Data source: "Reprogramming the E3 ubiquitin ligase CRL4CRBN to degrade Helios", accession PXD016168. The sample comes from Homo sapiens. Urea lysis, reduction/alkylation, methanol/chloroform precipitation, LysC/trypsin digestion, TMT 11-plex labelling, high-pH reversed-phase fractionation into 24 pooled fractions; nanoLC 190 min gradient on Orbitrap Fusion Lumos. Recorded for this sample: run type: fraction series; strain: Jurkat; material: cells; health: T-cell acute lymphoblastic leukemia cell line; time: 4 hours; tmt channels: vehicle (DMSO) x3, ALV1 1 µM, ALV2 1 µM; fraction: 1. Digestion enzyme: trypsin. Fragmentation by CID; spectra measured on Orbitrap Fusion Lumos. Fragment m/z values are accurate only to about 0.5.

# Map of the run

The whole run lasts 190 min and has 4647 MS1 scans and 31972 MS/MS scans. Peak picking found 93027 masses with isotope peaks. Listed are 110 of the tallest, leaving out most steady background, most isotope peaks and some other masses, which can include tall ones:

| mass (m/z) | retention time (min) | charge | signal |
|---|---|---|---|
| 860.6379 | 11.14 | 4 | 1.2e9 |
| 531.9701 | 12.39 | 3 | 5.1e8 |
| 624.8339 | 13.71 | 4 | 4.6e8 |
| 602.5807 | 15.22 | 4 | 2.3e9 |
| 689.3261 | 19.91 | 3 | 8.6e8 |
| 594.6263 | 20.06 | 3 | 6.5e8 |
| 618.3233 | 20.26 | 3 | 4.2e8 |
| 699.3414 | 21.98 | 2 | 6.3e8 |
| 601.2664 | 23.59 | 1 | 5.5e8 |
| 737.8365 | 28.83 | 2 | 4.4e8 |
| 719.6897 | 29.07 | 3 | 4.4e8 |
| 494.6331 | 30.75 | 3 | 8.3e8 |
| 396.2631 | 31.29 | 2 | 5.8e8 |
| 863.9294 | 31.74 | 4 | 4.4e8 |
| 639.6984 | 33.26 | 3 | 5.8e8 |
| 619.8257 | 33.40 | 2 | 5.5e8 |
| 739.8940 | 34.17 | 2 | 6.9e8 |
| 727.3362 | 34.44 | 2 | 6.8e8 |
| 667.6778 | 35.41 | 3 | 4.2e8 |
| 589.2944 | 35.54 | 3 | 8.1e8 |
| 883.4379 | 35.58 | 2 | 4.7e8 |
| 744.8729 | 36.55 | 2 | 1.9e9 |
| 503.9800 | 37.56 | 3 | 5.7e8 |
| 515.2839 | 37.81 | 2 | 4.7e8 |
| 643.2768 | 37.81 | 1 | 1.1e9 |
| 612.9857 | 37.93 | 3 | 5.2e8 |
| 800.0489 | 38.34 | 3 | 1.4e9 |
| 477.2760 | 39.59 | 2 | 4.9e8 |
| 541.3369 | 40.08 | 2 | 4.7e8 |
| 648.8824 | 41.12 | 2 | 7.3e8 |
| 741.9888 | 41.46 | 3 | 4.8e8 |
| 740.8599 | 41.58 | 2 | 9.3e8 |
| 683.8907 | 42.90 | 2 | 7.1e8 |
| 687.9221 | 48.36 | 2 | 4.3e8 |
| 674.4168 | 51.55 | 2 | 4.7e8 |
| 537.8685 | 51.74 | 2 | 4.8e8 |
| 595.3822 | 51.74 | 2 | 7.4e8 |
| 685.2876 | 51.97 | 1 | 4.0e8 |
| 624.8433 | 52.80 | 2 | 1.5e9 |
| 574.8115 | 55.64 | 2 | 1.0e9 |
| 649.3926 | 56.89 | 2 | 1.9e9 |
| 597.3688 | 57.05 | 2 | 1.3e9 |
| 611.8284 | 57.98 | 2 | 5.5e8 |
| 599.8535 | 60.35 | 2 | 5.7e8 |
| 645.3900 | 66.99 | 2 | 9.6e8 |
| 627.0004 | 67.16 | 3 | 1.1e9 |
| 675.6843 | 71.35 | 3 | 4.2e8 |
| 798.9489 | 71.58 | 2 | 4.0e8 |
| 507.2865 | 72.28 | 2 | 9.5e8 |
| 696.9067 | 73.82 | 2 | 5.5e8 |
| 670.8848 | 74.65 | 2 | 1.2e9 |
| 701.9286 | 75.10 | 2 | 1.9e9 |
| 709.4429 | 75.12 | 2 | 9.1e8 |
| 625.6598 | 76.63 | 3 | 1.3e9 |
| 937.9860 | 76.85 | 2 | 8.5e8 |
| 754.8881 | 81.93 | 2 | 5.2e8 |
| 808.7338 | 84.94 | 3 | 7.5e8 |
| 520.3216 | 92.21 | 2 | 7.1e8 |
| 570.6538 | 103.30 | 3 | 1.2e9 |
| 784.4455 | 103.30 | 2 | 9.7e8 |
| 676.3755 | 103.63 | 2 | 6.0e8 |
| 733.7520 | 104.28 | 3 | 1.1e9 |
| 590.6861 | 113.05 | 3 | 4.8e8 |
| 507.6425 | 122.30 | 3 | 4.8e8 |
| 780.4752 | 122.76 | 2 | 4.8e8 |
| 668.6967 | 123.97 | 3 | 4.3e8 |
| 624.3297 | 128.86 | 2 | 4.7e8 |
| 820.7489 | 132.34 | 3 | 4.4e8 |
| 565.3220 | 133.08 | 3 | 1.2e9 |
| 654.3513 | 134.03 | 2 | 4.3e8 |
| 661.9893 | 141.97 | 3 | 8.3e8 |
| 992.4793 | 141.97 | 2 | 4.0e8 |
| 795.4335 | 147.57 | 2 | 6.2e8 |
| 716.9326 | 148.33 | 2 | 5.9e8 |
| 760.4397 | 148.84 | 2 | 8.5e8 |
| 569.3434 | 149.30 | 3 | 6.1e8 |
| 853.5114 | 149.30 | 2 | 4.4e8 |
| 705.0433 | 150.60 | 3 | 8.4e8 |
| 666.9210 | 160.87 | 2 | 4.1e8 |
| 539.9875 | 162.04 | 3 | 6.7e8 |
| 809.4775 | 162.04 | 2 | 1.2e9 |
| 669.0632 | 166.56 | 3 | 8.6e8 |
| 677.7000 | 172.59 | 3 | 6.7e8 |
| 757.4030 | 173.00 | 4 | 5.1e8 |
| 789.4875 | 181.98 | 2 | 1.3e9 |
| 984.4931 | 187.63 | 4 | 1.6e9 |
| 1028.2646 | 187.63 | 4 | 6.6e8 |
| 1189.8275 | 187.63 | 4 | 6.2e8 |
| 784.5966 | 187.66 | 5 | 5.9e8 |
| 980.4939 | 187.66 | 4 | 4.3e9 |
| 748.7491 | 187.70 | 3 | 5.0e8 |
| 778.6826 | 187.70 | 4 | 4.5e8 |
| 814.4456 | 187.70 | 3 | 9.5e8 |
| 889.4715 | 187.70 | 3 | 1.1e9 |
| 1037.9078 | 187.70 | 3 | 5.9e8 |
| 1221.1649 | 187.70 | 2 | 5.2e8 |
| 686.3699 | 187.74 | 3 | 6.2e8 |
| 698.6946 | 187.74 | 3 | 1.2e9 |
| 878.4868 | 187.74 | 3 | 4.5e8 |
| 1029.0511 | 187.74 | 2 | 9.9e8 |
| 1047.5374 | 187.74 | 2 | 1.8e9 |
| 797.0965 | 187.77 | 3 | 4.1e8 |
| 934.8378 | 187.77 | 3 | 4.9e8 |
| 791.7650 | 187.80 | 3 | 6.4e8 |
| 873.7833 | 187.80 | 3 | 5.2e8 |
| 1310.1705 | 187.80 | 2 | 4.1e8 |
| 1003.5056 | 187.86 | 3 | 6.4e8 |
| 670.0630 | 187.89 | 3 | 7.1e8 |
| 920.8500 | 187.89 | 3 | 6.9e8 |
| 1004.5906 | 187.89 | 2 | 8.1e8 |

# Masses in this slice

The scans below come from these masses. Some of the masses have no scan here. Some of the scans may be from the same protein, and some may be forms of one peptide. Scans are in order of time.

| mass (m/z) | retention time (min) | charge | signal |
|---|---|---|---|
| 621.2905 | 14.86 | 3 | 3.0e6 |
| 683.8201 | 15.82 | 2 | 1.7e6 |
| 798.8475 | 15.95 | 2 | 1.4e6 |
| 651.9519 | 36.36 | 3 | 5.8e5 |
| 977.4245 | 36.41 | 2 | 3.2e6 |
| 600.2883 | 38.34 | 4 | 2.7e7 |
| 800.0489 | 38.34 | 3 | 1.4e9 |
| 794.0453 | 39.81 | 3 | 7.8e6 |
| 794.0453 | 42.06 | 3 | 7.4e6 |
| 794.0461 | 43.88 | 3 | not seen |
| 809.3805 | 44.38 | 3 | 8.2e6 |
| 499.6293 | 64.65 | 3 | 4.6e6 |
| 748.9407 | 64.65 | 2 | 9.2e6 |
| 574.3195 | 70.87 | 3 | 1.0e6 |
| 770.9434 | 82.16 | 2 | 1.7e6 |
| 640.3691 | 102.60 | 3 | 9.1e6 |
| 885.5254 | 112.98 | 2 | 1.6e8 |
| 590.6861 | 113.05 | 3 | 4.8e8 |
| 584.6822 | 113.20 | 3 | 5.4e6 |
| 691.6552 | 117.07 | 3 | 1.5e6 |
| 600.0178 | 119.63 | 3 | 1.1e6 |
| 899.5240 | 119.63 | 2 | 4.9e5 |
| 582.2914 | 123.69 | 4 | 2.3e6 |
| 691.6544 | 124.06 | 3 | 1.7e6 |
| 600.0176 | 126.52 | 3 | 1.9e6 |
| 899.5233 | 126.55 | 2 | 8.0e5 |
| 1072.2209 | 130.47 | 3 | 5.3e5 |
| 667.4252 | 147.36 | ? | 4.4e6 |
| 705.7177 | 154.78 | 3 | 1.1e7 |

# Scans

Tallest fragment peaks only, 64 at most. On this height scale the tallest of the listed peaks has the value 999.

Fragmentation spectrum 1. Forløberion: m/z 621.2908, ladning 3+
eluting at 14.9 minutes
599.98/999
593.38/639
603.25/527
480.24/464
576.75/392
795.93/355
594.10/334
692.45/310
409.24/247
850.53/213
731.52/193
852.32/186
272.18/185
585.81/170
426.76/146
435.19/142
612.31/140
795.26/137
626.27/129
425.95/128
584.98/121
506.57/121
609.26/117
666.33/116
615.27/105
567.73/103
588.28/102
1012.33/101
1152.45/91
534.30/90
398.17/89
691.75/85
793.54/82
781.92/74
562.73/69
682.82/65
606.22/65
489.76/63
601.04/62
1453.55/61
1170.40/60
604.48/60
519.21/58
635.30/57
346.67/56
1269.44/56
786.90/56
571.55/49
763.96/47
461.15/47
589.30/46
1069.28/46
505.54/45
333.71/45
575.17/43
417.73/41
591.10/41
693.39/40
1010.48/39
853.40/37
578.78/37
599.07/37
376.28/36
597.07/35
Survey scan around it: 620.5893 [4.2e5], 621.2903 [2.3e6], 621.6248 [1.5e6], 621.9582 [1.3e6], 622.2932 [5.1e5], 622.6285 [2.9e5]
Peak annotations: 272.18 [y2], 409.24 [y3], 480.24 [y4], 593.38 [y5], 692.45 [y6], 346.67 [y6^2], 793.54 [y7], 850.53 [y8], 425.95 [y8^2], 1010.48 [y9], 534.30 [y10^2], 599.07 [y11^2], 519.21 [b2], 666.33 [b3], 795.26 [b4], 398.17 [b4^2], 852.32 [b5], 426.76 [b5^2], 1012.33 [b6], 1069.28 [b7], 1170.40 [b8], 585.81 [b8^2], 1269.44 [b9], 635.30 [b9^2], 691.75 [b10^2], 1453.55 [b11], 795.93 [b12^2], 1152.45 [b8-18], 576.75 [b8-18^2], 626.27 [b9-18^2], 682.82 [b10-18^2], 786.90 [b12-18^2], 615.27 [parent-18^3], 693.39 [y6 13C], 853.40 [b5 13C]
Interpretation: (+229.16)-C(+57.02)EM(+15.99)EGC(+57.02)GTVLAHPR - 99%

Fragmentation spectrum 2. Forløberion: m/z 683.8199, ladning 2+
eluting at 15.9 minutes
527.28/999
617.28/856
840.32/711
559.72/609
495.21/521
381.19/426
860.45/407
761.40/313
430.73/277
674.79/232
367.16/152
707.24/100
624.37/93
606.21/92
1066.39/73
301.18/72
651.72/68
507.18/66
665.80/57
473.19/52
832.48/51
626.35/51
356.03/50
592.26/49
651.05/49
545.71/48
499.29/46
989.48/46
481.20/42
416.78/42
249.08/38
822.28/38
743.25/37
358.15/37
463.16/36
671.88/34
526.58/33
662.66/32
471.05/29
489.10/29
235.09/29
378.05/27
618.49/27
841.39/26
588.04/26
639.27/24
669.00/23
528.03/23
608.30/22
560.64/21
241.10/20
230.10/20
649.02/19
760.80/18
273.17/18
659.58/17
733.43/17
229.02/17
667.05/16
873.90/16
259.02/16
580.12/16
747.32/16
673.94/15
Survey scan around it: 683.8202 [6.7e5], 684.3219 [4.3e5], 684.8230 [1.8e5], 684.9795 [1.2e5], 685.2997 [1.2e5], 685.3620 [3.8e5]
Peak annotations: 249.08 [y2], 378.05 [y3], 507.18 [y4], 606.21 [y5], 743.25 [y6], 840.32 [y7], 1066.39 [y9], 301.18 [b1], 527.28 [b3], 624.37 [b4], 761.40 [b5], 381.19 [b5^2], 860.45 [b6], 430.73 [b6^2], 989.48 [b7], 495.21 [b7^2], 559.72 [b8^2], 617.28 [b9^2], 489.10 [y4-18], 822.28 [y7-18], 273.17 [a1], 499.29 [a3], 832.48 [a6], 674.79 [parent-18^2], 841.39 [y7 13C]
Interpretation: (+229.16)-APEPHVEEDD - 99%

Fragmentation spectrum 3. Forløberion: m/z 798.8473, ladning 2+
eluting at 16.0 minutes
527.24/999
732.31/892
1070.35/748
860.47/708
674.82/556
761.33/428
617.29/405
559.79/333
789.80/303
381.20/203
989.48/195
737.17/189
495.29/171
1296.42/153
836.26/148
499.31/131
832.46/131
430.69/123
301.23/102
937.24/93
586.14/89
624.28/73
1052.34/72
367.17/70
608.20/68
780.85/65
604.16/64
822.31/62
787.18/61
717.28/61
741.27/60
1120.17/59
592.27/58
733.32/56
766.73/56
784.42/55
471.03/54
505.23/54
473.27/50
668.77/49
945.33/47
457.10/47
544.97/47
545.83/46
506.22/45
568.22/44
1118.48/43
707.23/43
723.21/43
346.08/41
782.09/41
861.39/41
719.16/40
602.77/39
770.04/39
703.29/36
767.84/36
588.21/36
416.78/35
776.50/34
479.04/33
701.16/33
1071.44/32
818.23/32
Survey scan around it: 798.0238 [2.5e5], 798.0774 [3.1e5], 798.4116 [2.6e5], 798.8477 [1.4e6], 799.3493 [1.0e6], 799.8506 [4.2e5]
Relative to scan 2, this peptide measures about 230.05 Da heavier. The peaks in common include that scan's b4, b5, b6, b6^2, b7, b7^2, b8^2 and b9^2. Moved by the same mass: scan 2's y2 to 479.04 (y4 here), y3 to 608.20 (y5 here), y4 to 737.17 (y6 here), y5 to 836.26 (y7 here), y7 to 1070.35 (y9 here).
Peak annotations: 479.04 [y4], 608.20 [y5], 737.17 [y6], 836.26 [y7], 1070.35 [y9], 1296.42 [y11], 301.23 [b1], 527.24 [b3], 624.28 [b4], 761.33 [b5], 860.47 [b6], 430.69 [b6^2], 989.48 [b7], 495.29 [b7^2], 1118.48 [b8], 559.79 [b8^2], 617.29 [b9^2], 674.82 [b10^2], 732.31 [b11^2], 346.08 [y3-18], 719.16 [y6-18], 818.23 [y7-18], 1052.34 [y9-18], 381.20 [b2-17], 499.31 [a3], 832.46 [a6], 789.80 [parent-18^2], 861.39 [b6 13C], 1071.44 [y9 13C]
Interpretation: (+229.16)-APEPHVEEDDDD - 99%

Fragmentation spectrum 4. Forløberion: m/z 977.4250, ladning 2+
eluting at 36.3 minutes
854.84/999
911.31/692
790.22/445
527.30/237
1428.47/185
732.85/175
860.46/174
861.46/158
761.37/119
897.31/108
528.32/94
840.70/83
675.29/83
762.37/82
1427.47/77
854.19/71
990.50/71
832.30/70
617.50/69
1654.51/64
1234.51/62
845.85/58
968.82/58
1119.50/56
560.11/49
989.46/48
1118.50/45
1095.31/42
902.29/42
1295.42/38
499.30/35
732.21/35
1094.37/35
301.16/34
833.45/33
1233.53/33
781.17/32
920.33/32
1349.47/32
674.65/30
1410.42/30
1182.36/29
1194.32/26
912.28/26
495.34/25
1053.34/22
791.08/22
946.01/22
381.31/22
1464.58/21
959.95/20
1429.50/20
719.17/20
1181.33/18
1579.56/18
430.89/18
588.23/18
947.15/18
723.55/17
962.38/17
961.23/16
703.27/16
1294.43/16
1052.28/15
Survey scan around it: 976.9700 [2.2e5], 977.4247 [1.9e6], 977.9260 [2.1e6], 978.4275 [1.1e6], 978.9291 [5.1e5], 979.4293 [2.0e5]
Against scan 3, the neutral mass is about 357.16 Da heavier. Recurring here: scan 3's b1, b3, b5, b6, b7, b8 and b10^2. Moved by the same mass, divided by the ion's charge: scan 3's b11^2 to 911.31 (b14^2 here), y6 to 1094.37 (y9 here), y9 to 1427.47 (y12 here).
Peak annotations: 1094.37 [y9], 1427.47 [y12], 301.16 [b1], 527.30 [b3], 761.37 [b5], 860.46 [b6], 989.46 [b7], 1118.50 [b8], 1233.53 [b9], 675.29 [b10^2], 790.22 [b12^2], 854.84 [b13^2], 911.31 [b14^2], 499.30 [a3], 528.32 [b3 13C]
Interpretation: (+229.16)-APEPHVEEDDDDELD - 99%

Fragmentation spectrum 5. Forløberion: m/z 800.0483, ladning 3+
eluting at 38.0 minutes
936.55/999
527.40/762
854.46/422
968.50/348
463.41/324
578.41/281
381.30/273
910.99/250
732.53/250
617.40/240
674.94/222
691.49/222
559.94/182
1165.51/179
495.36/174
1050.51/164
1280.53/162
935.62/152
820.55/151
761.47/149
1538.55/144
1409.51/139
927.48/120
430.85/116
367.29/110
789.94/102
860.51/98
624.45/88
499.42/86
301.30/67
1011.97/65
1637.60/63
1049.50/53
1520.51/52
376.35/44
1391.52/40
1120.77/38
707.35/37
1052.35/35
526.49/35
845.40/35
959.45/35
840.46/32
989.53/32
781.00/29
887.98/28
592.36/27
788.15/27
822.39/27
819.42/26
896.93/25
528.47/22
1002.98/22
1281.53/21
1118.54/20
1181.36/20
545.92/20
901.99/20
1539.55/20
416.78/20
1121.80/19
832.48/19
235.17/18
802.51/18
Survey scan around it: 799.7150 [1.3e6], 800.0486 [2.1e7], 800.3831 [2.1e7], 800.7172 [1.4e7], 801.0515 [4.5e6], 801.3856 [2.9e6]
Against scan 4, this peptide measures about 444.29 Da heavier. Shared peaks include that scan's b5, b6, b7, b8, b10^2, b12^2, b13^2 and b14^2. Moved by the same mass: scan 4's y9 to 1538.55 (y11 here).
Peak annotations: 376.35 [y1], 463.41 [y2], 578.41 [y3], 691.49 [y4], 820.55 [y5], 935.62 [y6], 1050.51 [y7], 1165.51 [y8], 1280.53 [y9], 1409.51 [y10], 1538.55 [y11], 1637.60 [y12], 819.42 [y12^2], 887.98 [y13^2], 592.36 [y13^3], 936.55 [y14^2], 1049.50 [y16^2], 301.30 [b1], 527.40 [b3], 624.45 [b4], 761.47 [b5], 381.30 [b5^2], 860.51 [b6], 430.85 [b6^2], 989.53 [b7], 495.36 [b7^2], 1118.54 [b8], 559.94 [b8^2], 617.40 [b9^2], 674.94 [b10^2], 732.53 [b11^2], 789.94 [b12^2], 854.46 [b13^2], 910.99 [b14^2], 968.50 [b15^2], 1011.97 [b16^2], 927.48 [y14-18^2], 781.00 [b12-18^2], 845.40 [b13-18^2], 959.45 [b15-18^2], 1002.98 [b16-18^2], 499.42 [a3], 528.47 [b3 13C], 1281.53 [y9 13C], 1539.55 [y11 13C]
Interpretation: (+229.16)-APEPHVEEDDDDELDSK(+229.16) - 99%

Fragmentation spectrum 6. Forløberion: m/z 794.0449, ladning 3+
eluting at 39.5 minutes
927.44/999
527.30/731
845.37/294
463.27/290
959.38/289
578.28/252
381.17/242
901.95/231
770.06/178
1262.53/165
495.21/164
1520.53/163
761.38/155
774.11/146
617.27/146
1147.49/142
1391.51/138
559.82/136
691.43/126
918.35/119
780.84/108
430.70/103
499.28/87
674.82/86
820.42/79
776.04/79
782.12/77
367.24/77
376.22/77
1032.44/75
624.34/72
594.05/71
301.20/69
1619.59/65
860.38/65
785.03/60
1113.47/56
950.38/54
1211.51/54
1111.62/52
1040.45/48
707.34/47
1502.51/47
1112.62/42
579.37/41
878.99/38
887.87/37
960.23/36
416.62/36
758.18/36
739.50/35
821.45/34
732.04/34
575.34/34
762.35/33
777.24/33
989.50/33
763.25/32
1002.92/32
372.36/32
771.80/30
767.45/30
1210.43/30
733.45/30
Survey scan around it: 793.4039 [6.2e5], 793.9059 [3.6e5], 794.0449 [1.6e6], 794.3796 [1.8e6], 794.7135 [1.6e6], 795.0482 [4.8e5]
Against scan 5, this peptide measures about 18.01 Da lighter. Shared peaks include that scan's b8^2, b9^2, b10^2, y1, y2, y3, y4 and y5. Shifted by that mass, divided by the ion's charge: that scan's b12^2 to 780.84, b13^2 to 845.37, b14^2 to 901.95, b15^2 to 959.38, b16^2 to 1002.92.
Peak annotations: 376.22 [y1], 463.27 [y2], 578.28 [y3], 691.43 [y4], 820.42 [y5], 1032.44 [y7], 1147.49 [y8], 1262.53 [y9], 1391.51 [y10], 1520.53 [y11], 1619.59 [y12], 878.99 [y13^2], 927.44 [y14^2], 1040.45 [y16^2], 301.20 [b1], 527.30 [b3], 624.34 [b4], 761.38 [b5], 860.38 [b6], 430.70 [b6^2], 989.50 [b7], 495.21 [b7^2], 559.82 [b8^2], 617.27 [b9^2], 674.82 [b10^2], 780.84 [b12^2], 845.37 [b13^2], 901.95 [b14^2], 959.38 [b15^2], 1002.92 [b16^2], 918.35 [y14-18^2], 771.80 [b12-18^2], 950.38 [b15-18^2], 499.28 [a3], 381.17 [b5^2 or b2-17], 579.37 [y3 13C], 762.35 [b5 13C], 821.45 [y5 13C]
Interpretation: (+229.16)-APEPHVEEDDDD(-18.01)ELDSK(+229.16) - 50%; alternatively (+229.16)-APEPHVEEDDD(-18.01)DELDSK(+229.16) - 40%

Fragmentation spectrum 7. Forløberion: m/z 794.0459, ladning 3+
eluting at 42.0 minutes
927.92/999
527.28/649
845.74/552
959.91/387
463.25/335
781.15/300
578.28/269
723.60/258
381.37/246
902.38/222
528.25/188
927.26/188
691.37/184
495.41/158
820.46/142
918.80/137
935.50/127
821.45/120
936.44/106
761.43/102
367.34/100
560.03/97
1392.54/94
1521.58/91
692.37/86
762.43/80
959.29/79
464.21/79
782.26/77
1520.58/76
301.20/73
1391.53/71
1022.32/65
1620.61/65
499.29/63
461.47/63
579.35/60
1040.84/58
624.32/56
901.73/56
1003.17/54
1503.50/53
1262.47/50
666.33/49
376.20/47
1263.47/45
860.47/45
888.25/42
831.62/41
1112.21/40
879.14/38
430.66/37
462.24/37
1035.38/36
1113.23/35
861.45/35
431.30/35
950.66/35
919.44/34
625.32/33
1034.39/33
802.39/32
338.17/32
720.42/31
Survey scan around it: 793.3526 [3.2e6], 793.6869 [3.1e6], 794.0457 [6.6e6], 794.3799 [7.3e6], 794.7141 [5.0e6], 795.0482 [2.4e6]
Peak annotations: 376.20 [y1], 463.25 [y2], 578.28 [y3], 691.37 [y4], 820.46 [y5], 935.50 [y6], 1262.47 [y9], 1391.53 [y10], 1520.58 [y11], 879.14 [y13^2], 927.26 [y14^2], 301.20 [b1], 527.28 [b3], 624.32 [b4], 761.43 [b5], 381.37 [b5^2], 860.47 [b6], 430.66 [b6^2], 495.41 [b7^2], 560.03 [b8^2], 723.60 [b11^2], 781.15 [b12^2], 845.74 [b13^2], 902.38 [b14^2], 1003.17 [b16^2], 802.39 [y5-18], 499.29 [a3], 918.80 [y14-17^2 or y14-18^2], 464.21 [y2 13C], 528.25 [b3 13C], 579.35 [y3 13C], 692.37 [y4 13C], 1263.47 [y9 13C]
Interpretation: (+229.16)-APEPHVEEDDD(-18.01)DELDSK(+229.16) - 30%; alternatively (+229.16)-APEPHVEED(-18.01)DDDELDSK(+229.16) - 30%; alternatively (+229.16)-APEPHVEEDD(-18.01)DDELDSK(+229.16) - 30%

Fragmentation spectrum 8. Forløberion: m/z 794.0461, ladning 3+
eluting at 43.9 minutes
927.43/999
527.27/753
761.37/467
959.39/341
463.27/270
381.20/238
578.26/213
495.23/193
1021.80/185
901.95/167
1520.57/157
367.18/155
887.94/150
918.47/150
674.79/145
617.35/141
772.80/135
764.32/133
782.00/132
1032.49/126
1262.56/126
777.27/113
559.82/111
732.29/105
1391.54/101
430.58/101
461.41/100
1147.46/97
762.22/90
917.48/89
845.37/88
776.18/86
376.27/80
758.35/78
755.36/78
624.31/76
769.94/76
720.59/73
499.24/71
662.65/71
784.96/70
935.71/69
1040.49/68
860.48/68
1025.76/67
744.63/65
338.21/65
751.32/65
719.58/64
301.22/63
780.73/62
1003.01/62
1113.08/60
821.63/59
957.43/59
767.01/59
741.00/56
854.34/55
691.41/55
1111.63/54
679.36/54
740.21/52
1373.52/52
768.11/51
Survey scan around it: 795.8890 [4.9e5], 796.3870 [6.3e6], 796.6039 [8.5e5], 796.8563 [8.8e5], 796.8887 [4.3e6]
Relative to scan 5, the neutral mass is about 18.01 Da lighter. Recurring here: scan 5's b8^2, b9^2, b10^2, b11^2, y1, y2, y3 and y4. Moved by the same mass, divided by the ion's charge: scan 5's b12^2 to 780.73, b13^2 to 845.37, b14^2 to 901.95, b15^2 to 959.39, b16^2 to 1003.01.
Peak annotations: 376.27 [y1], 463.27 [y2], 578.26 [y3], 691.41 [y4], 917.48 [y6], 1032.49 [y7], 1147.46 [y8], 1262.56 [y9], 1391.54 [y10], 1520.57 [y11], 927.43 [y14^2], 1040.49 [y16^2], 301.22 [b1], 527.27 [b3], 624.31 [b4], 761.37 [b5], 860.48 [b6], 430.58 [b6^2], 495.23 [b7^2], 559.82 [b8^2], 617.35 [b9^2], 674.79 [b10^2], 732.29 [b11^2], 780.73 [b12^2], 845.37 [b13^2], 901.95 [b14^2], 959.39 [b15^2], 1003.01 [b16^2], 1373.52 [y10-18], 918.47 [y14-18^2], 499.24 [a3], 381.20 [b5^2 or b2-17], 762.22 [b5 13C]
Interpretation: (+229.16)-APEPHVEEDDDD(-18.01)ELDSK(+229.16) - 65%; alternatively (+229.16)-APEPHVEEDDD(-18.01)DELDSK(+229.16) - 15%; alternatively (+229.16)-APEPHVEEDDDDE(-18.01)LDSK(+229.16) - 5%

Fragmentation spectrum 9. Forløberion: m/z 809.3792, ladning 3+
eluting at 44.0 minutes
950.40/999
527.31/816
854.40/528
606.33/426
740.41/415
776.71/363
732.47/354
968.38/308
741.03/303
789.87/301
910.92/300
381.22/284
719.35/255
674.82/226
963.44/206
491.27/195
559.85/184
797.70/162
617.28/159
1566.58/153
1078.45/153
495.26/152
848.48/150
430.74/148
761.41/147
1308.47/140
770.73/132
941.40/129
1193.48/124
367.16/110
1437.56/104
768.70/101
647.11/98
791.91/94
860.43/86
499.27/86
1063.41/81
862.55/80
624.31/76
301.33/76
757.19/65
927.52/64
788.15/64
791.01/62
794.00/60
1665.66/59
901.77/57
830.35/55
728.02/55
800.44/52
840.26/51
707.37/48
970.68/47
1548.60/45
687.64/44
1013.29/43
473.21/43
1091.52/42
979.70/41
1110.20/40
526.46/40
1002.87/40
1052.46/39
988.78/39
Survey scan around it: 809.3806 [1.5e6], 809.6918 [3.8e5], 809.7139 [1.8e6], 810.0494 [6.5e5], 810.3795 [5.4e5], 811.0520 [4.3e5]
Compared with scan 5, this peptide measures about 27.99 Da heavier. Recurring here: that scan's b8^2, b9^2, b10^2, b11^2, b12^2, b13^2, b14^2 and b15^2. Shifted by that mass: that scan's y2 to 491.27, y3 to 606.33, y4 to 719.35, y5 to 848.48, y6 to 963.44.
Peak annotations: 491.27 [y2], 606.33 [y3], 719.35 [y4], 848.48 [y5], 963.44 [y6], 1078.45 [y7], 1193.48 [y8], 1308.47 [y9], 1437.56 [y10], 1566.58 [y11], 1665.66 [y12], 950.40 [y14^2], 1063.41 [y16^2], 301.33 [b1], 527.31 [b3], 624.31 [b4], 761.41 [b5], 860.43 [b6], 430.74 [b6^2], 495.26 [b7^2], 559.85 [b8^2], 617.28 [b9^2], 674.82 [b10^2], 732.47 [b11^2], 789.87 [b12^2], 854.40 [b13^2], 910.92 [b14^2], 968.38 [b15^2], 830.35 [y5-18], 1548.60 [y11-18], 941.40 [y14-18^2], 499.27 [a3], 381.22 [b5^2 or b2-17]
Interpretation: (+229.16)-APEPHVEEDDDDELDS(+27.99)K(+229.16) - 90%

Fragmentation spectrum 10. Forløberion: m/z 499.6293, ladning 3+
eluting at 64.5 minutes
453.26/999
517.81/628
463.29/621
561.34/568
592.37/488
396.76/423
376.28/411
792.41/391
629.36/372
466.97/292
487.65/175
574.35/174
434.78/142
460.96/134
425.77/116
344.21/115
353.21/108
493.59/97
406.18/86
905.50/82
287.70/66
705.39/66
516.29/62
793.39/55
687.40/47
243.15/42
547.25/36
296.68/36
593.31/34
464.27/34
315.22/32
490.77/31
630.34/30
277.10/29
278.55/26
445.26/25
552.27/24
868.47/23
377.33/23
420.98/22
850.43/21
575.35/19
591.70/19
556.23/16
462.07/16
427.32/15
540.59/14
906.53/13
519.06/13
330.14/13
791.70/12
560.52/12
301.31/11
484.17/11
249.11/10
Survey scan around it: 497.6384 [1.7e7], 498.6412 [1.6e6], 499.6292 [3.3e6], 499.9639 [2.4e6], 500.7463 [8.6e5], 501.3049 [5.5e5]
Peak annotations: 376.28 [y1], 463.29 [y2], 592.37 [y3], 296.68 [y3^2], 705.39 [y4], 353.21 [y4^2], 868.47 [y5], 434.78 [y5^2], 516.29 [b3], 629.36 [b4], 315.22 [b4^2], 792.41 [b5], 396.76 [b5^2], 905.50 [b6], 453.26 [b6^2], 517.81 [b7^2], 561.34 [b8^2], 574.35 [y3-18], 687.40 [y4-18], 344.21 [y4-18^2], 850.43 [y5-18], 425.77 [y5-18^2], 552.27 [b8-18^2], 493.59 [parent-18^3], 377.33 [y1 13C], 464.27 [y2 13C], 575.35 [y3-18 13C], 593.31 [y3 13C], 630.34 [b4 13C], 793.39 [b5 13C], 906.53 [b6 13C]
Interpretation: (+229.16)-SQAIYLESK(+229.16) - 99%

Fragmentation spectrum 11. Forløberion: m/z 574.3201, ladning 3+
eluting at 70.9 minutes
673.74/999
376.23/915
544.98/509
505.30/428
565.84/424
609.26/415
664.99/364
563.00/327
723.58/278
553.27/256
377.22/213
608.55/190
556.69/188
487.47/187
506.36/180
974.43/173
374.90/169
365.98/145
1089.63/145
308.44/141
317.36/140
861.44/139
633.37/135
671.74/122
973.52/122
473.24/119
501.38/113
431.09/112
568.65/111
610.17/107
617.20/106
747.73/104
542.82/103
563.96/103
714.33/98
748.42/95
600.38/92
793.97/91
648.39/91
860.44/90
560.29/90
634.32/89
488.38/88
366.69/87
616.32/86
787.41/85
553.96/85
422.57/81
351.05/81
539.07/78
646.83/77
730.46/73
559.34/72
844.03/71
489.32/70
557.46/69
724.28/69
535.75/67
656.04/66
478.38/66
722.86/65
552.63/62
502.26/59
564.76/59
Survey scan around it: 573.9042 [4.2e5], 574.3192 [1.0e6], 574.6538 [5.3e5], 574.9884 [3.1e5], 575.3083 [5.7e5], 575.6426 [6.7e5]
Peak annotations: 376.23 [y1], 505.30 [y2], 633.37 [y3], 317.36 [y3^2], 748.42 [y4], 374.90 [y4^2], 861.44 [y5], 747.73 [y11^2], 860.44 [b8], 973.52 [b9], 487.47 [b9^2], 544.98 [b10^2], 609.26 [b11^2], 673.74 [b12^2], 616.32 [y3-17], 730.46 [y4-18], 559.34 [b5-18], 560.29 [b5-17], 535.75 [b10-18^2], 377.22 [y1 13C], 506.36 [y2 13C]
Interpretation: NILHVPADLDQEK(+229.16) - 99%

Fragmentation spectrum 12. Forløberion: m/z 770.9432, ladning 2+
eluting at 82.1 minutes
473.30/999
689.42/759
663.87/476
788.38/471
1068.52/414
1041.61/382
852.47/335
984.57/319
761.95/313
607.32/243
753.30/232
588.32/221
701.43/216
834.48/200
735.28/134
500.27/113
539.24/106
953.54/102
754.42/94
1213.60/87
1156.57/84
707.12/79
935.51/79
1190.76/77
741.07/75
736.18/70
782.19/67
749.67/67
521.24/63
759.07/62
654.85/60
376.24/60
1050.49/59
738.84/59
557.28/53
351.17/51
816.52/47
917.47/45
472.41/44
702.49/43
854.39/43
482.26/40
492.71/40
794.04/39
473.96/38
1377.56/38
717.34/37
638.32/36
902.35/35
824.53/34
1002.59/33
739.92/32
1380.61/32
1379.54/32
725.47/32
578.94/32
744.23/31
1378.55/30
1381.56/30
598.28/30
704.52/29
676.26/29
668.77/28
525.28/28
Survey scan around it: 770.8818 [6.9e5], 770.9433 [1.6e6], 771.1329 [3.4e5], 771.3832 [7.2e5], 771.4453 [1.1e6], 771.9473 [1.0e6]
Peak annotations: 376.24 [y1], 473.30 [y2], 588.32 [y3], 689.42 [y4], 788.38 [y5], 984.57 [y7], 1041.61 [y8], 521.24 [y8^2], 1156.57 [y9], 578.94 [y9^2], 1213.60 [y10], 607.32 [y10^2], 663.87 [y11^2], 500.27 [b5], 557.28 [b6], 753.30 [b8], 852.47 [b9], 953.54 [b10], 1068.52 [b11], 482.26 [b5-18], 539.24 [b6-18], 735.28 [b8-18], 834.48 [b9-18], 935.51 [b10-18], 1050.49 [b11-18], 761.95 [parent-18^2], 736.18 [b8-18 13C], 754.42 [b8 13C]
Interpretation: TLLGDGPVVTDPK(+229.16) - 99%

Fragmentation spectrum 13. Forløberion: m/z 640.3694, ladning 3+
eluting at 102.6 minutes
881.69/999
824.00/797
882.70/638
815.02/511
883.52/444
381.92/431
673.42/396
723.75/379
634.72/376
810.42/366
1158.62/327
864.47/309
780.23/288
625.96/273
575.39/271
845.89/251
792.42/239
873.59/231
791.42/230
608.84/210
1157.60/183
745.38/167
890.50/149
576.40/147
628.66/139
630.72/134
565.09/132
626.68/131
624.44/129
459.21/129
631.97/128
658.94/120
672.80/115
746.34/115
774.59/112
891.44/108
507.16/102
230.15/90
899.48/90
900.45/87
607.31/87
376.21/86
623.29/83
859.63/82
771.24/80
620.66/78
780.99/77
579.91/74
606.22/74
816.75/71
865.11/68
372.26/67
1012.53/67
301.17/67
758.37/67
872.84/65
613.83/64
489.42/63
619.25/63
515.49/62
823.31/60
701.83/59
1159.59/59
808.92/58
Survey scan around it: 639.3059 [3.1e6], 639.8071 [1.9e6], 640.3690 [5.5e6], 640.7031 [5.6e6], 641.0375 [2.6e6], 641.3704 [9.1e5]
Peak annotations: 575.39 [y5], 791.42 [y7], 890.50 [y8], 1157.60 [y11], 774.59 [y14^2], 810.42 [y15^2], 301.17 [b1], 372.26 [b2], 459.21 [b3], 606.22 [b4], 381.92 [b5^2], 859.63 [b6], 515.49 [b8^2], 565.09 [b9^2], 608.84 [b10^2], 672.80 [b11^2], 723.75 [b12^2], 780.23 [b13^2], 823.31 [b14^2], 872.84 [b15^2], 745.38 [b5-17], 899.48 [b7-17], 1012.53 [b8-17], 634.72 [parent-18^3], 891.44 [y8 13C]
Interpretation: (+229.16)-AASFRPGLVSETLSVR - 99%

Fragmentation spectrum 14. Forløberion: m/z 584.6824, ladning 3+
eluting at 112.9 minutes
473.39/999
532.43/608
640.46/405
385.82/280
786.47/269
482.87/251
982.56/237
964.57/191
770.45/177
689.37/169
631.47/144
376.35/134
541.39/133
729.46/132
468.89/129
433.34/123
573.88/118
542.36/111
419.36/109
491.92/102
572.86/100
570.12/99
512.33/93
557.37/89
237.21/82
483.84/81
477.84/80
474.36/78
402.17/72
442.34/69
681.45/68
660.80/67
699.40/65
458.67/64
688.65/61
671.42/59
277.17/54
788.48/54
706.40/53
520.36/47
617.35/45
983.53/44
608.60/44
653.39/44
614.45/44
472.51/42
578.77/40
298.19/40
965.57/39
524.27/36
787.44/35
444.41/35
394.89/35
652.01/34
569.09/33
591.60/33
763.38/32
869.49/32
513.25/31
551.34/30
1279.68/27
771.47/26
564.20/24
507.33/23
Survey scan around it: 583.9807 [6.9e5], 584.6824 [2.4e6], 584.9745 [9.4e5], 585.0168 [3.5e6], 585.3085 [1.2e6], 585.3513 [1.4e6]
Peak annotations: none made
Interpretation: unknown

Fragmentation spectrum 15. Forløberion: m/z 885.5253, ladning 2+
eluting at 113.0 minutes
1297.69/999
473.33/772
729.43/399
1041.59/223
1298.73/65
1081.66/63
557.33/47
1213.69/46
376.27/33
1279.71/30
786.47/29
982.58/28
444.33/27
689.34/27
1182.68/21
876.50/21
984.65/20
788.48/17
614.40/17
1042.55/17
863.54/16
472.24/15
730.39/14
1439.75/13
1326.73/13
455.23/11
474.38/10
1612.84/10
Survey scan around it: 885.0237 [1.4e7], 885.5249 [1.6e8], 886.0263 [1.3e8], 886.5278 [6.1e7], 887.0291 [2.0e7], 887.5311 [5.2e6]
Against scan 12, the neutral mass is about 229.16 Da heavier. Shared peaks include that scan's y1, y2, y4, y5, y7, y8 and y10. Moved by the same mass: scan 12's b5 to 729.43, b6 to 786.47, b8 to 982.58, b9 to 1081.66, b10 to 1182.68.
Peak annotations: 376.27 [y1], 473.33 [y2], 689.34 [y4], 788.48 [y5], 984.65 [y7], 1041.59 [y8], 1213.69 [y10], 1326.73 [y11], 444.33 [b2], 557.33 [b3], 614.40 [b4], 729.43 [b5], 786.47 [b6], 982.58 [b8], 1081.66 [b9], 1182.68 [b10], 1297.69 [b11], 1279.71 [b11-18], 876.50 [parent-18^2], 474.38 [y2 13C], 730.39 [b5 13C], 1042.55 [y8 13C], 1298.73 [b11 13C]
Interpretation: (+229.16)-TLLGDGPVVTDPK(+229.16) - 99%

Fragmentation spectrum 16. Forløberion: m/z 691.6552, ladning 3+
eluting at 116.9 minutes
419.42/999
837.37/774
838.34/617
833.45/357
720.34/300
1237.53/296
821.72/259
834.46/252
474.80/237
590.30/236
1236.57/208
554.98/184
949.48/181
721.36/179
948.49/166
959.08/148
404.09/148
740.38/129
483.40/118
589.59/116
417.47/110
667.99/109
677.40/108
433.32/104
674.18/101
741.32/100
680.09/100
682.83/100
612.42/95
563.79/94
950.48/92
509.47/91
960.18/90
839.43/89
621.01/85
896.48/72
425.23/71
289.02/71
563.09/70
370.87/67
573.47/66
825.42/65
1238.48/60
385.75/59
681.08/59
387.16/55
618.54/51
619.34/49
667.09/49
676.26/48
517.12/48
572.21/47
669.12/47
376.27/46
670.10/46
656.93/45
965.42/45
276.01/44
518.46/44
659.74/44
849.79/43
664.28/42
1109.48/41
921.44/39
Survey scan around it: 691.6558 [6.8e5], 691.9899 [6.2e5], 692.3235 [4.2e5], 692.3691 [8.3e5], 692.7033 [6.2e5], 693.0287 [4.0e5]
Peak annotations: 425.23 [y3], 572.21 [y4], 740.38 [y6], 370.87 [y6^2], 837.37 [y7], 419.42 [y7^2], 965.42 [y8], 483.40 [y8^2], 621.01 [y10^2], 677.40 [y11^2], 720.34 [b4], 833.45 [b5], 417.47 [b5^2], 948.49 [b6], 554.98 [b7^2], 1236.57 [b8], 721.36 [b4 13C]
Interpretation: (+229.16)-MDLMIDC(+57.02)QPPAM(+15.99)SYR - 99%

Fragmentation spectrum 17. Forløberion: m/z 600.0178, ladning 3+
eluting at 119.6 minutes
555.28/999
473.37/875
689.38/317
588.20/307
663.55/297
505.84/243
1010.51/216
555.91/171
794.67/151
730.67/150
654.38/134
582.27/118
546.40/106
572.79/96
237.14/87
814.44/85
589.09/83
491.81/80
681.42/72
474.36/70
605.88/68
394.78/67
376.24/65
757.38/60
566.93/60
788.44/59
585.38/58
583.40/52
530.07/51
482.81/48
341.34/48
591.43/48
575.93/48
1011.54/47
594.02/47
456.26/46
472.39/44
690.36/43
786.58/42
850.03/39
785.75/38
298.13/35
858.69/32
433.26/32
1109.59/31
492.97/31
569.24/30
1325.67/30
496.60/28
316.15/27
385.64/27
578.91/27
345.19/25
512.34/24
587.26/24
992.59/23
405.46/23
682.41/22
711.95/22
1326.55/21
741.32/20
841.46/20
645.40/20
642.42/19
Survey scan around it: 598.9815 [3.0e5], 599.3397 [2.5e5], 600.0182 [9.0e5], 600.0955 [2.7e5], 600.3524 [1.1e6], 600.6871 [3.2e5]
Compared with scan 15, this peptide measures about 28.00 Da heavier. Shared peaks include scan 15's y1, y2, y4 and y5. Moved by the same mass: scan 15's b2 to 472.39, b3 to 585.38, b4 to 642.42, b5 to 757.38, b6 to 814.44.
Peak annotations: 376.24 [y1], 473.37 [y2], 237.14 [y2^2], 588.20 [y3], 689.38 [y4], 345.19 [y4^2], 788.44 [y5], 394.78 [y5^2], 578.91 [y9^2], 472.39 [b2], 585.38 [b3], 642.42 [b4], 757.38 [b5], 814.44 [b6], 1010.51 [b8], 505.84 [b8^2], 1109.59 [b9], 555.28 [b9^2], 605.88 [b10^2], 1325.67 [b11], 663.55 [b11^2], 546.40 [b9-18^2], 654.38 [b11-18^2], 474.36 [y2 13C], 589.09 [y3 13C], 690.36 [y4 13C], 1011.54 [b8 13C], 1326.55 [b11 13C]
Interpretation: (+229.16)-T(+27.99)LLGDGPVVTDPK(+229.16) - 90%

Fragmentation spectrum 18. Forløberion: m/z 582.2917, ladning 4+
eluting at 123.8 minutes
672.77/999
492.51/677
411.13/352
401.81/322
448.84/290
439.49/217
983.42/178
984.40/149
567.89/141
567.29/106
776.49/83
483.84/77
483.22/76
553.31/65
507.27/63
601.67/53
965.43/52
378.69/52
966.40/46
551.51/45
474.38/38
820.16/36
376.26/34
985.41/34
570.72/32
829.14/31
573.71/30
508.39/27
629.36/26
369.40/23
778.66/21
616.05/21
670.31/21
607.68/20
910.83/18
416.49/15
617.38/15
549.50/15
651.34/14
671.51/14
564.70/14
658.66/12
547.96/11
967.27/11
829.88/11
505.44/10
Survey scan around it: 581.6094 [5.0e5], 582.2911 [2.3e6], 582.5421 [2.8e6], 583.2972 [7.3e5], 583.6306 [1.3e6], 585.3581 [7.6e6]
Peak annotations: 376.26 [y3], 507.27 [y4], 670.31 [y5], 983.42 [y8], 492.51 [y8^2], 474.38 [b6^2], 567.29 [b7^2], 616.05 [b8^2], 411.13 [b8^3], 672.77 [b9^2], 448.84 [b9^3], 778.66 [b11^2], 829.14 [b12^2], 965.43 [y8-18], 508.39 [y4 13C]
Interpretation: (+229.16)-HHLGLC(+57.02)WPIPDTYMNSR - 99%

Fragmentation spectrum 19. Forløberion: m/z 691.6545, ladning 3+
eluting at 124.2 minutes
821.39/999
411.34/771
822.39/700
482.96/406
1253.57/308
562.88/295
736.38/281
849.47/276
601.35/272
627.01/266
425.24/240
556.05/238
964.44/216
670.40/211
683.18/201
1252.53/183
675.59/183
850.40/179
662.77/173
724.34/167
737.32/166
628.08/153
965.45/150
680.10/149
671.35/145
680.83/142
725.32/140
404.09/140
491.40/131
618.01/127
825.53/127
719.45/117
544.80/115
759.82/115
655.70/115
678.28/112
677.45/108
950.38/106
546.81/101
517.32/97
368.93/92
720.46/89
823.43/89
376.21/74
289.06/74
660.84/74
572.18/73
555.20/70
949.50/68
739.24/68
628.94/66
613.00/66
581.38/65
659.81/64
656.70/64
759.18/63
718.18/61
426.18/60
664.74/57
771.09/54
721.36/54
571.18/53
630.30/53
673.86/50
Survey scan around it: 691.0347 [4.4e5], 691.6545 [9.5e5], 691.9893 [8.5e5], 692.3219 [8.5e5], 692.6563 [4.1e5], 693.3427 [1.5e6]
Peak annotations: 425.24 [y3], 724.34 [y6], 821.39 [y7], 411.34 [y7^2], 949.50 [y8], 555.20 [y9^2], 613.00 [y10^2], 736.38 [b4], 849.47 [b5], 964.44 [b6], 482.96 [b6^2], 562.88 [b7^2], 1252.53 [b8], 627.01 [b8^2], 675.59 [b9^2], 759.82 [b11^2], 950.38 [b14^2], 618.01 [b8-18^2], 426.18 [y3 13C], 737.32 [b4 13C], 850.40 [b5 13C], 965.45 [b6 13C]
Interpretation: (+229.16)-M(+15.99)DLMIDC(+57.02)QPPAMSYR - 60%; alternatively (+229.16)-MDLM(+15.99)IDC(+57.02)QPPAMSYR - 35%

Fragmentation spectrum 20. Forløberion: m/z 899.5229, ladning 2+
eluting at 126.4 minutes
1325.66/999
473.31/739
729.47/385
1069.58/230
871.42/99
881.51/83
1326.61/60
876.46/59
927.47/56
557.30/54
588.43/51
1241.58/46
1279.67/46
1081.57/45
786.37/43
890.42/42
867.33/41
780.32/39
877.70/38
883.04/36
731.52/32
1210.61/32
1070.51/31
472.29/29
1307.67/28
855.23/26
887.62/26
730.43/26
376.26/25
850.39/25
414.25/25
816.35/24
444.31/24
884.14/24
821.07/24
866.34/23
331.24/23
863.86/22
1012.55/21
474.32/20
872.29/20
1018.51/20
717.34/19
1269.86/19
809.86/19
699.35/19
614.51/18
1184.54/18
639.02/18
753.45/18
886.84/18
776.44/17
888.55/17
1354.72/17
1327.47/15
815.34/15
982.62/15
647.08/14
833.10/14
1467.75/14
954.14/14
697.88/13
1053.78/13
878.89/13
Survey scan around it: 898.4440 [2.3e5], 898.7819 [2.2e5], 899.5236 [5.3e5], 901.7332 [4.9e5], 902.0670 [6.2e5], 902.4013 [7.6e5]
The same neutral mass as scan 17, in a different charge state, but 7 min later. A modification may sit on another residue here, which would move the fragments between the two sites. Recurring here: scan 17's b11, y1, y2 and y3.
Peak annotations: 376.26 [y1], 473.31 [y2], 588.43 [y3], 717.34 [y4], 816.35 [y5], 1012.55 [y7], 1069.58 [y8], 1241.58 [y10], 331.24 [b1], 444.31 [b2], 557.30 [b3], 729.47 [b5], 786.37 [b6], 1081.57 [b9], 1210.61 [b10], 1325.66 [b11], 1307.67 [b11-18], 890.42 [parent-18^2], 474.32 [y2 13C], 730.43 [b5 13C], 1070.51 [y8 13C], 1326.61 [b11 13C]
Interpretation: (+229.16)-TLLGDGPVVT(+27.99)DPK(+229.16) - 90%

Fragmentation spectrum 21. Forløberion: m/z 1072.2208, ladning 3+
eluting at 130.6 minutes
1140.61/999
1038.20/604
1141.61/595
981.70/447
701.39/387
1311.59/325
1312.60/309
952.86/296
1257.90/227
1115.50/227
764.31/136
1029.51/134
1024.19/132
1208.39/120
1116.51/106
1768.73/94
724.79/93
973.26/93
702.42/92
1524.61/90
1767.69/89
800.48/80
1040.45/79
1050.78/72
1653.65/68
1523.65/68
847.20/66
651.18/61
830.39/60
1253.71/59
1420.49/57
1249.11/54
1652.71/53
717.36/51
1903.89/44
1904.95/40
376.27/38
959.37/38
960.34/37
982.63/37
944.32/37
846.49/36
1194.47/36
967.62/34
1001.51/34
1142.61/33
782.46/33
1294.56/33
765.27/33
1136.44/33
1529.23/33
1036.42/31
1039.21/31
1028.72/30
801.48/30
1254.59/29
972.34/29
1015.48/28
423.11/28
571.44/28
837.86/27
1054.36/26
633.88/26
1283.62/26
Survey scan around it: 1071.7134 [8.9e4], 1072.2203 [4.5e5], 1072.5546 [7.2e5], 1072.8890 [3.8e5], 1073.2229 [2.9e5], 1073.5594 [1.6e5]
Peak annotations: 376.27 [y1], 701.39 [y4], 800.48 [y5], 1140.61 [y8], 1253.71 [y9], 846.49 [y13^2], 1903.89 [y15], 1050.78 [y17^2], 717.36 [b4], 830.39 [b5], 1001.51 [b7], 1115.50 [b8], 1311.59 [b10], 1523.65 [b12], 1652.71 [b13], 1767.69 [b14], 981.70 [b16^2], 1038.20 [b17^2], 1208.39 [b20^2], 1257.90 [b21^2], 1194.47 [b9-18], 1294.56 [b10-17], 1283.62 [a10], 952.86 [y24^3 or y15^2], 702.42 [y4 13C], 801.48 [y5 13C], 1116.51 [b8 13C], 1141.61 [y8 13C], 1254.59 [y9 13C], 1312.60 [b10 13C], 1768.73 [b14 13C], 1904.95 [y15 13C]
Interpretation: (+229.16)-ETEQINGNPVPDEN(+0.98)GHIPGWVPVEK(+229.16) - 95%

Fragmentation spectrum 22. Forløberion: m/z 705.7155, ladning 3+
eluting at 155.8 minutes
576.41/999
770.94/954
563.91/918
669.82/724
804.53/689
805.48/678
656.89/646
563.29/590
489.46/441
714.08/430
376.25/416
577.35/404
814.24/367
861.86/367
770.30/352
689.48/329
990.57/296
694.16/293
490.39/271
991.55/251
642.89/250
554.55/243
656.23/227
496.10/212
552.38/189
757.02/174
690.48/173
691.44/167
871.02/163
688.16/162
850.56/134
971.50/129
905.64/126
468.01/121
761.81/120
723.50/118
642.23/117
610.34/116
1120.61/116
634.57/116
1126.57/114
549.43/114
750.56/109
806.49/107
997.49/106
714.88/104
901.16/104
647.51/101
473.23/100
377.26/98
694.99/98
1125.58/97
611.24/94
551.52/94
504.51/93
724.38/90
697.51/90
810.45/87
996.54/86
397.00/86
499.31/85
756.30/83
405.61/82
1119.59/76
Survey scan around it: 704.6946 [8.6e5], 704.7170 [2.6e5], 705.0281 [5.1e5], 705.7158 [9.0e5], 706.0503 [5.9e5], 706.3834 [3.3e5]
Peak annotations: 376.25 [y1], 489.46 [y2], 576.41 [y3], 689.48 [y4], 804.53 [y5], 990.57 [y6], 496.10 [y6^2], 1119.59 [y7], 473.23 [b2], 610.34 [b3], 723.50 [b4], 810.45 [b5], 996.54 [b6], 1125.58 [b7], 563.29 [b7^2], 656.23 [b8^2], 714.08 [b9^2], 770.30 [b10^2], 814.24 [b11^2], 647.51 [b8-18^2], 377.26 [y1 13C], 577.35 [y3 13C], 690.48 [y4 13C]
Interpretation: (+229.16)-QDHLSWEWN(+0.98)LSIK(+229.16) - 98%

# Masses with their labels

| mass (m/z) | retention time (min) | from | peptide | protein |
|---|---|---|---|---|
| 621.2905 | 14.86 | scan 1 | (+229.16)-C(+57.02)EM(+15.99)EGC(+57.02)GTVLAHPR | ZFP91 |
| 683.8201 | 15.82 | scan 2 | (+229.16)-APEPHVEEDD | ARHGDIB |
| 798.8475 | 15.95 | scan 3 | (+229.16)-APEPHVEEDDDD | ARHGDIB |
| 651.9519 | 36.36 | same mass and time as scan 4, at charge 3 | (+229.16)-APEPHVEEDDDDELD | ARHGDIB |
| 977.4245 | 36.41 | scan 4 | (+229.16)-APEPHVEEDDDDELD | ARHGDIB |
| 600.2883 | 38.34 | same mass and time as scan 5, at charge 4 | (+229.16)-APEPHVEEDDDDELDSK(+229.16) | ARHGDIB |
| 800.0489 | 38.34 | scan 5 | (+229.16)-APEPHVEEDDDDELDSK(+229.16) | ARHGDIB |
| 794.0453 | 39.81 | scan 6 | (+229.16)-APEPHVEEDDDD(-18.01)ELDSK(+229.16) (site uncertain) | ARHGDIB |
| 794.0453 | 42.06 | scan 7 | (+229.16)-APEPHVEEDDD(-18.01)DELDSK(+229.16) (site uncertain) | ARHGDIB |
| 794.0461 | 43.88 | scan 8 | (+229.16)-APEPHVEEDDDD(-18.01)ELDSK(+229.16) (site uncertain) | ARHGDIB |
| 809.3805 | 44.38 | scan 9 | (+229.16)-APEPHVEEDDDDELDS(+27.99)K(+229.16) | ARHGDIB |
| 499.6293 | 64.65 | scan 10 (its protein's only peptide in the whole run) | (+229.16)-SQAIYLESK(+229.16) | SUDS3 (rests on one peptide) |
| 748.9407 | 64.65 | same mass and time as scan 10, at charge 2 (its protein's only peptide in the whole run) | (+229.16)-SQAIYLESK(+229.16) | SUDS3 (rests on one peptide) |
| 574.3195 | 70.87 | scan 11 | NILHVPADLDQEK(+229.16) | TIMELESS |
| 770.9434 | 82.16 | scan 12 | TLLGDGPVVTDPK(+229.16) | ARHGDIB |
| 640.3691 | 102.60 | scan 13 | (+229.16)-AASFRPGLVSETLSVR | TIMELESS |
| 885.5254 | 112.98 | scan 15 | (+229.16)-TLLGDGPVVTDPK(+229.16) | ARHGDIB |
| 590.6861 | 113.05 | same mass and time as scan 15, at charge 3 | (+229.16)-TLLGDGPVVTDPK(+229.16) | ARHGDIB |
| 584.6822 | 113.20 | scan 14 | not assigned | - |
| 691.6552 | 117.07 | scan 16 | (+229.16)-MDLMIDC(+57.02)QPPAM(+15.99)SYR | INTS9 |
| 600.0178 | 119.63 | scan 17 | (+229.16)-T(+27.99)LLGDGPVVTDPK(+229.16) | ARHGDIB |
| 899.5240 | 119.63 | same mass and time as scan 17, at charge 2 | (+229.16)-T(+27.99)LLGDGPVVTDPK(+229.16) | ARHGDIB |
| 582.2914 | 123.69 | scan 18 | (+229.16)-HHLGLC(+57.02)WPIPDTYMNSR | RLIG1 |
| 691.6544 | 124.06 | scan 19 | (+229.16)-M(+15.99)DLMIDC(+57.02)QPPAMSYR (site uncertain) | INTS9 |
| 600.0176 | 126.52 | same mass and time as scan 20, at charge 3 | (+229.16)-TLLGDGPVVT(+27.99)DPK(+229.16) | ARHGDIB |
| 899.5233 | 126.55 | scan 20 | (+229.16)-TLLGDGPVVT(+27.99)DPK(+229.16) | ARHGDIB |
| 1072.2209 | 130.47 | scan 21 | (+229.16)-ETEQINGNPVPDEN(+0.98)GHIPGWVPVEK(+229.16) | RLIG1 |
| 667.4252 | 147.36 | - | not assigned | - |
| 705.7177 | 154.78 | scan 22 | (+229.16)-QDHLSWEWN(+0.98)LSIK(+229.16) | ARHGDIB |

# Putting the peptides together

- Scans 2, 3, 4, 5, 6, 7, 8, 9, 12, 15, 17, 20 and 22: 6 peptides of Rho GDP-dissociation inhibitor 2 (ARHGDIB, P52566). These scans cover residues 5-21, 51-63 and 184-196 of its 201 residues.
- Scans 11 and 13: 2 peptides of Protein timeless homolog (TIMELESS, Q9UNS1). These scans cover residues 165-177 and 391-406 of its 1208 residues.
- Scans 18 and 21: 2 peptides of RNA ligase 1 (RLIG1, Q8N999). These scans cover residues 123-147 and 267-283 of its 325 residues.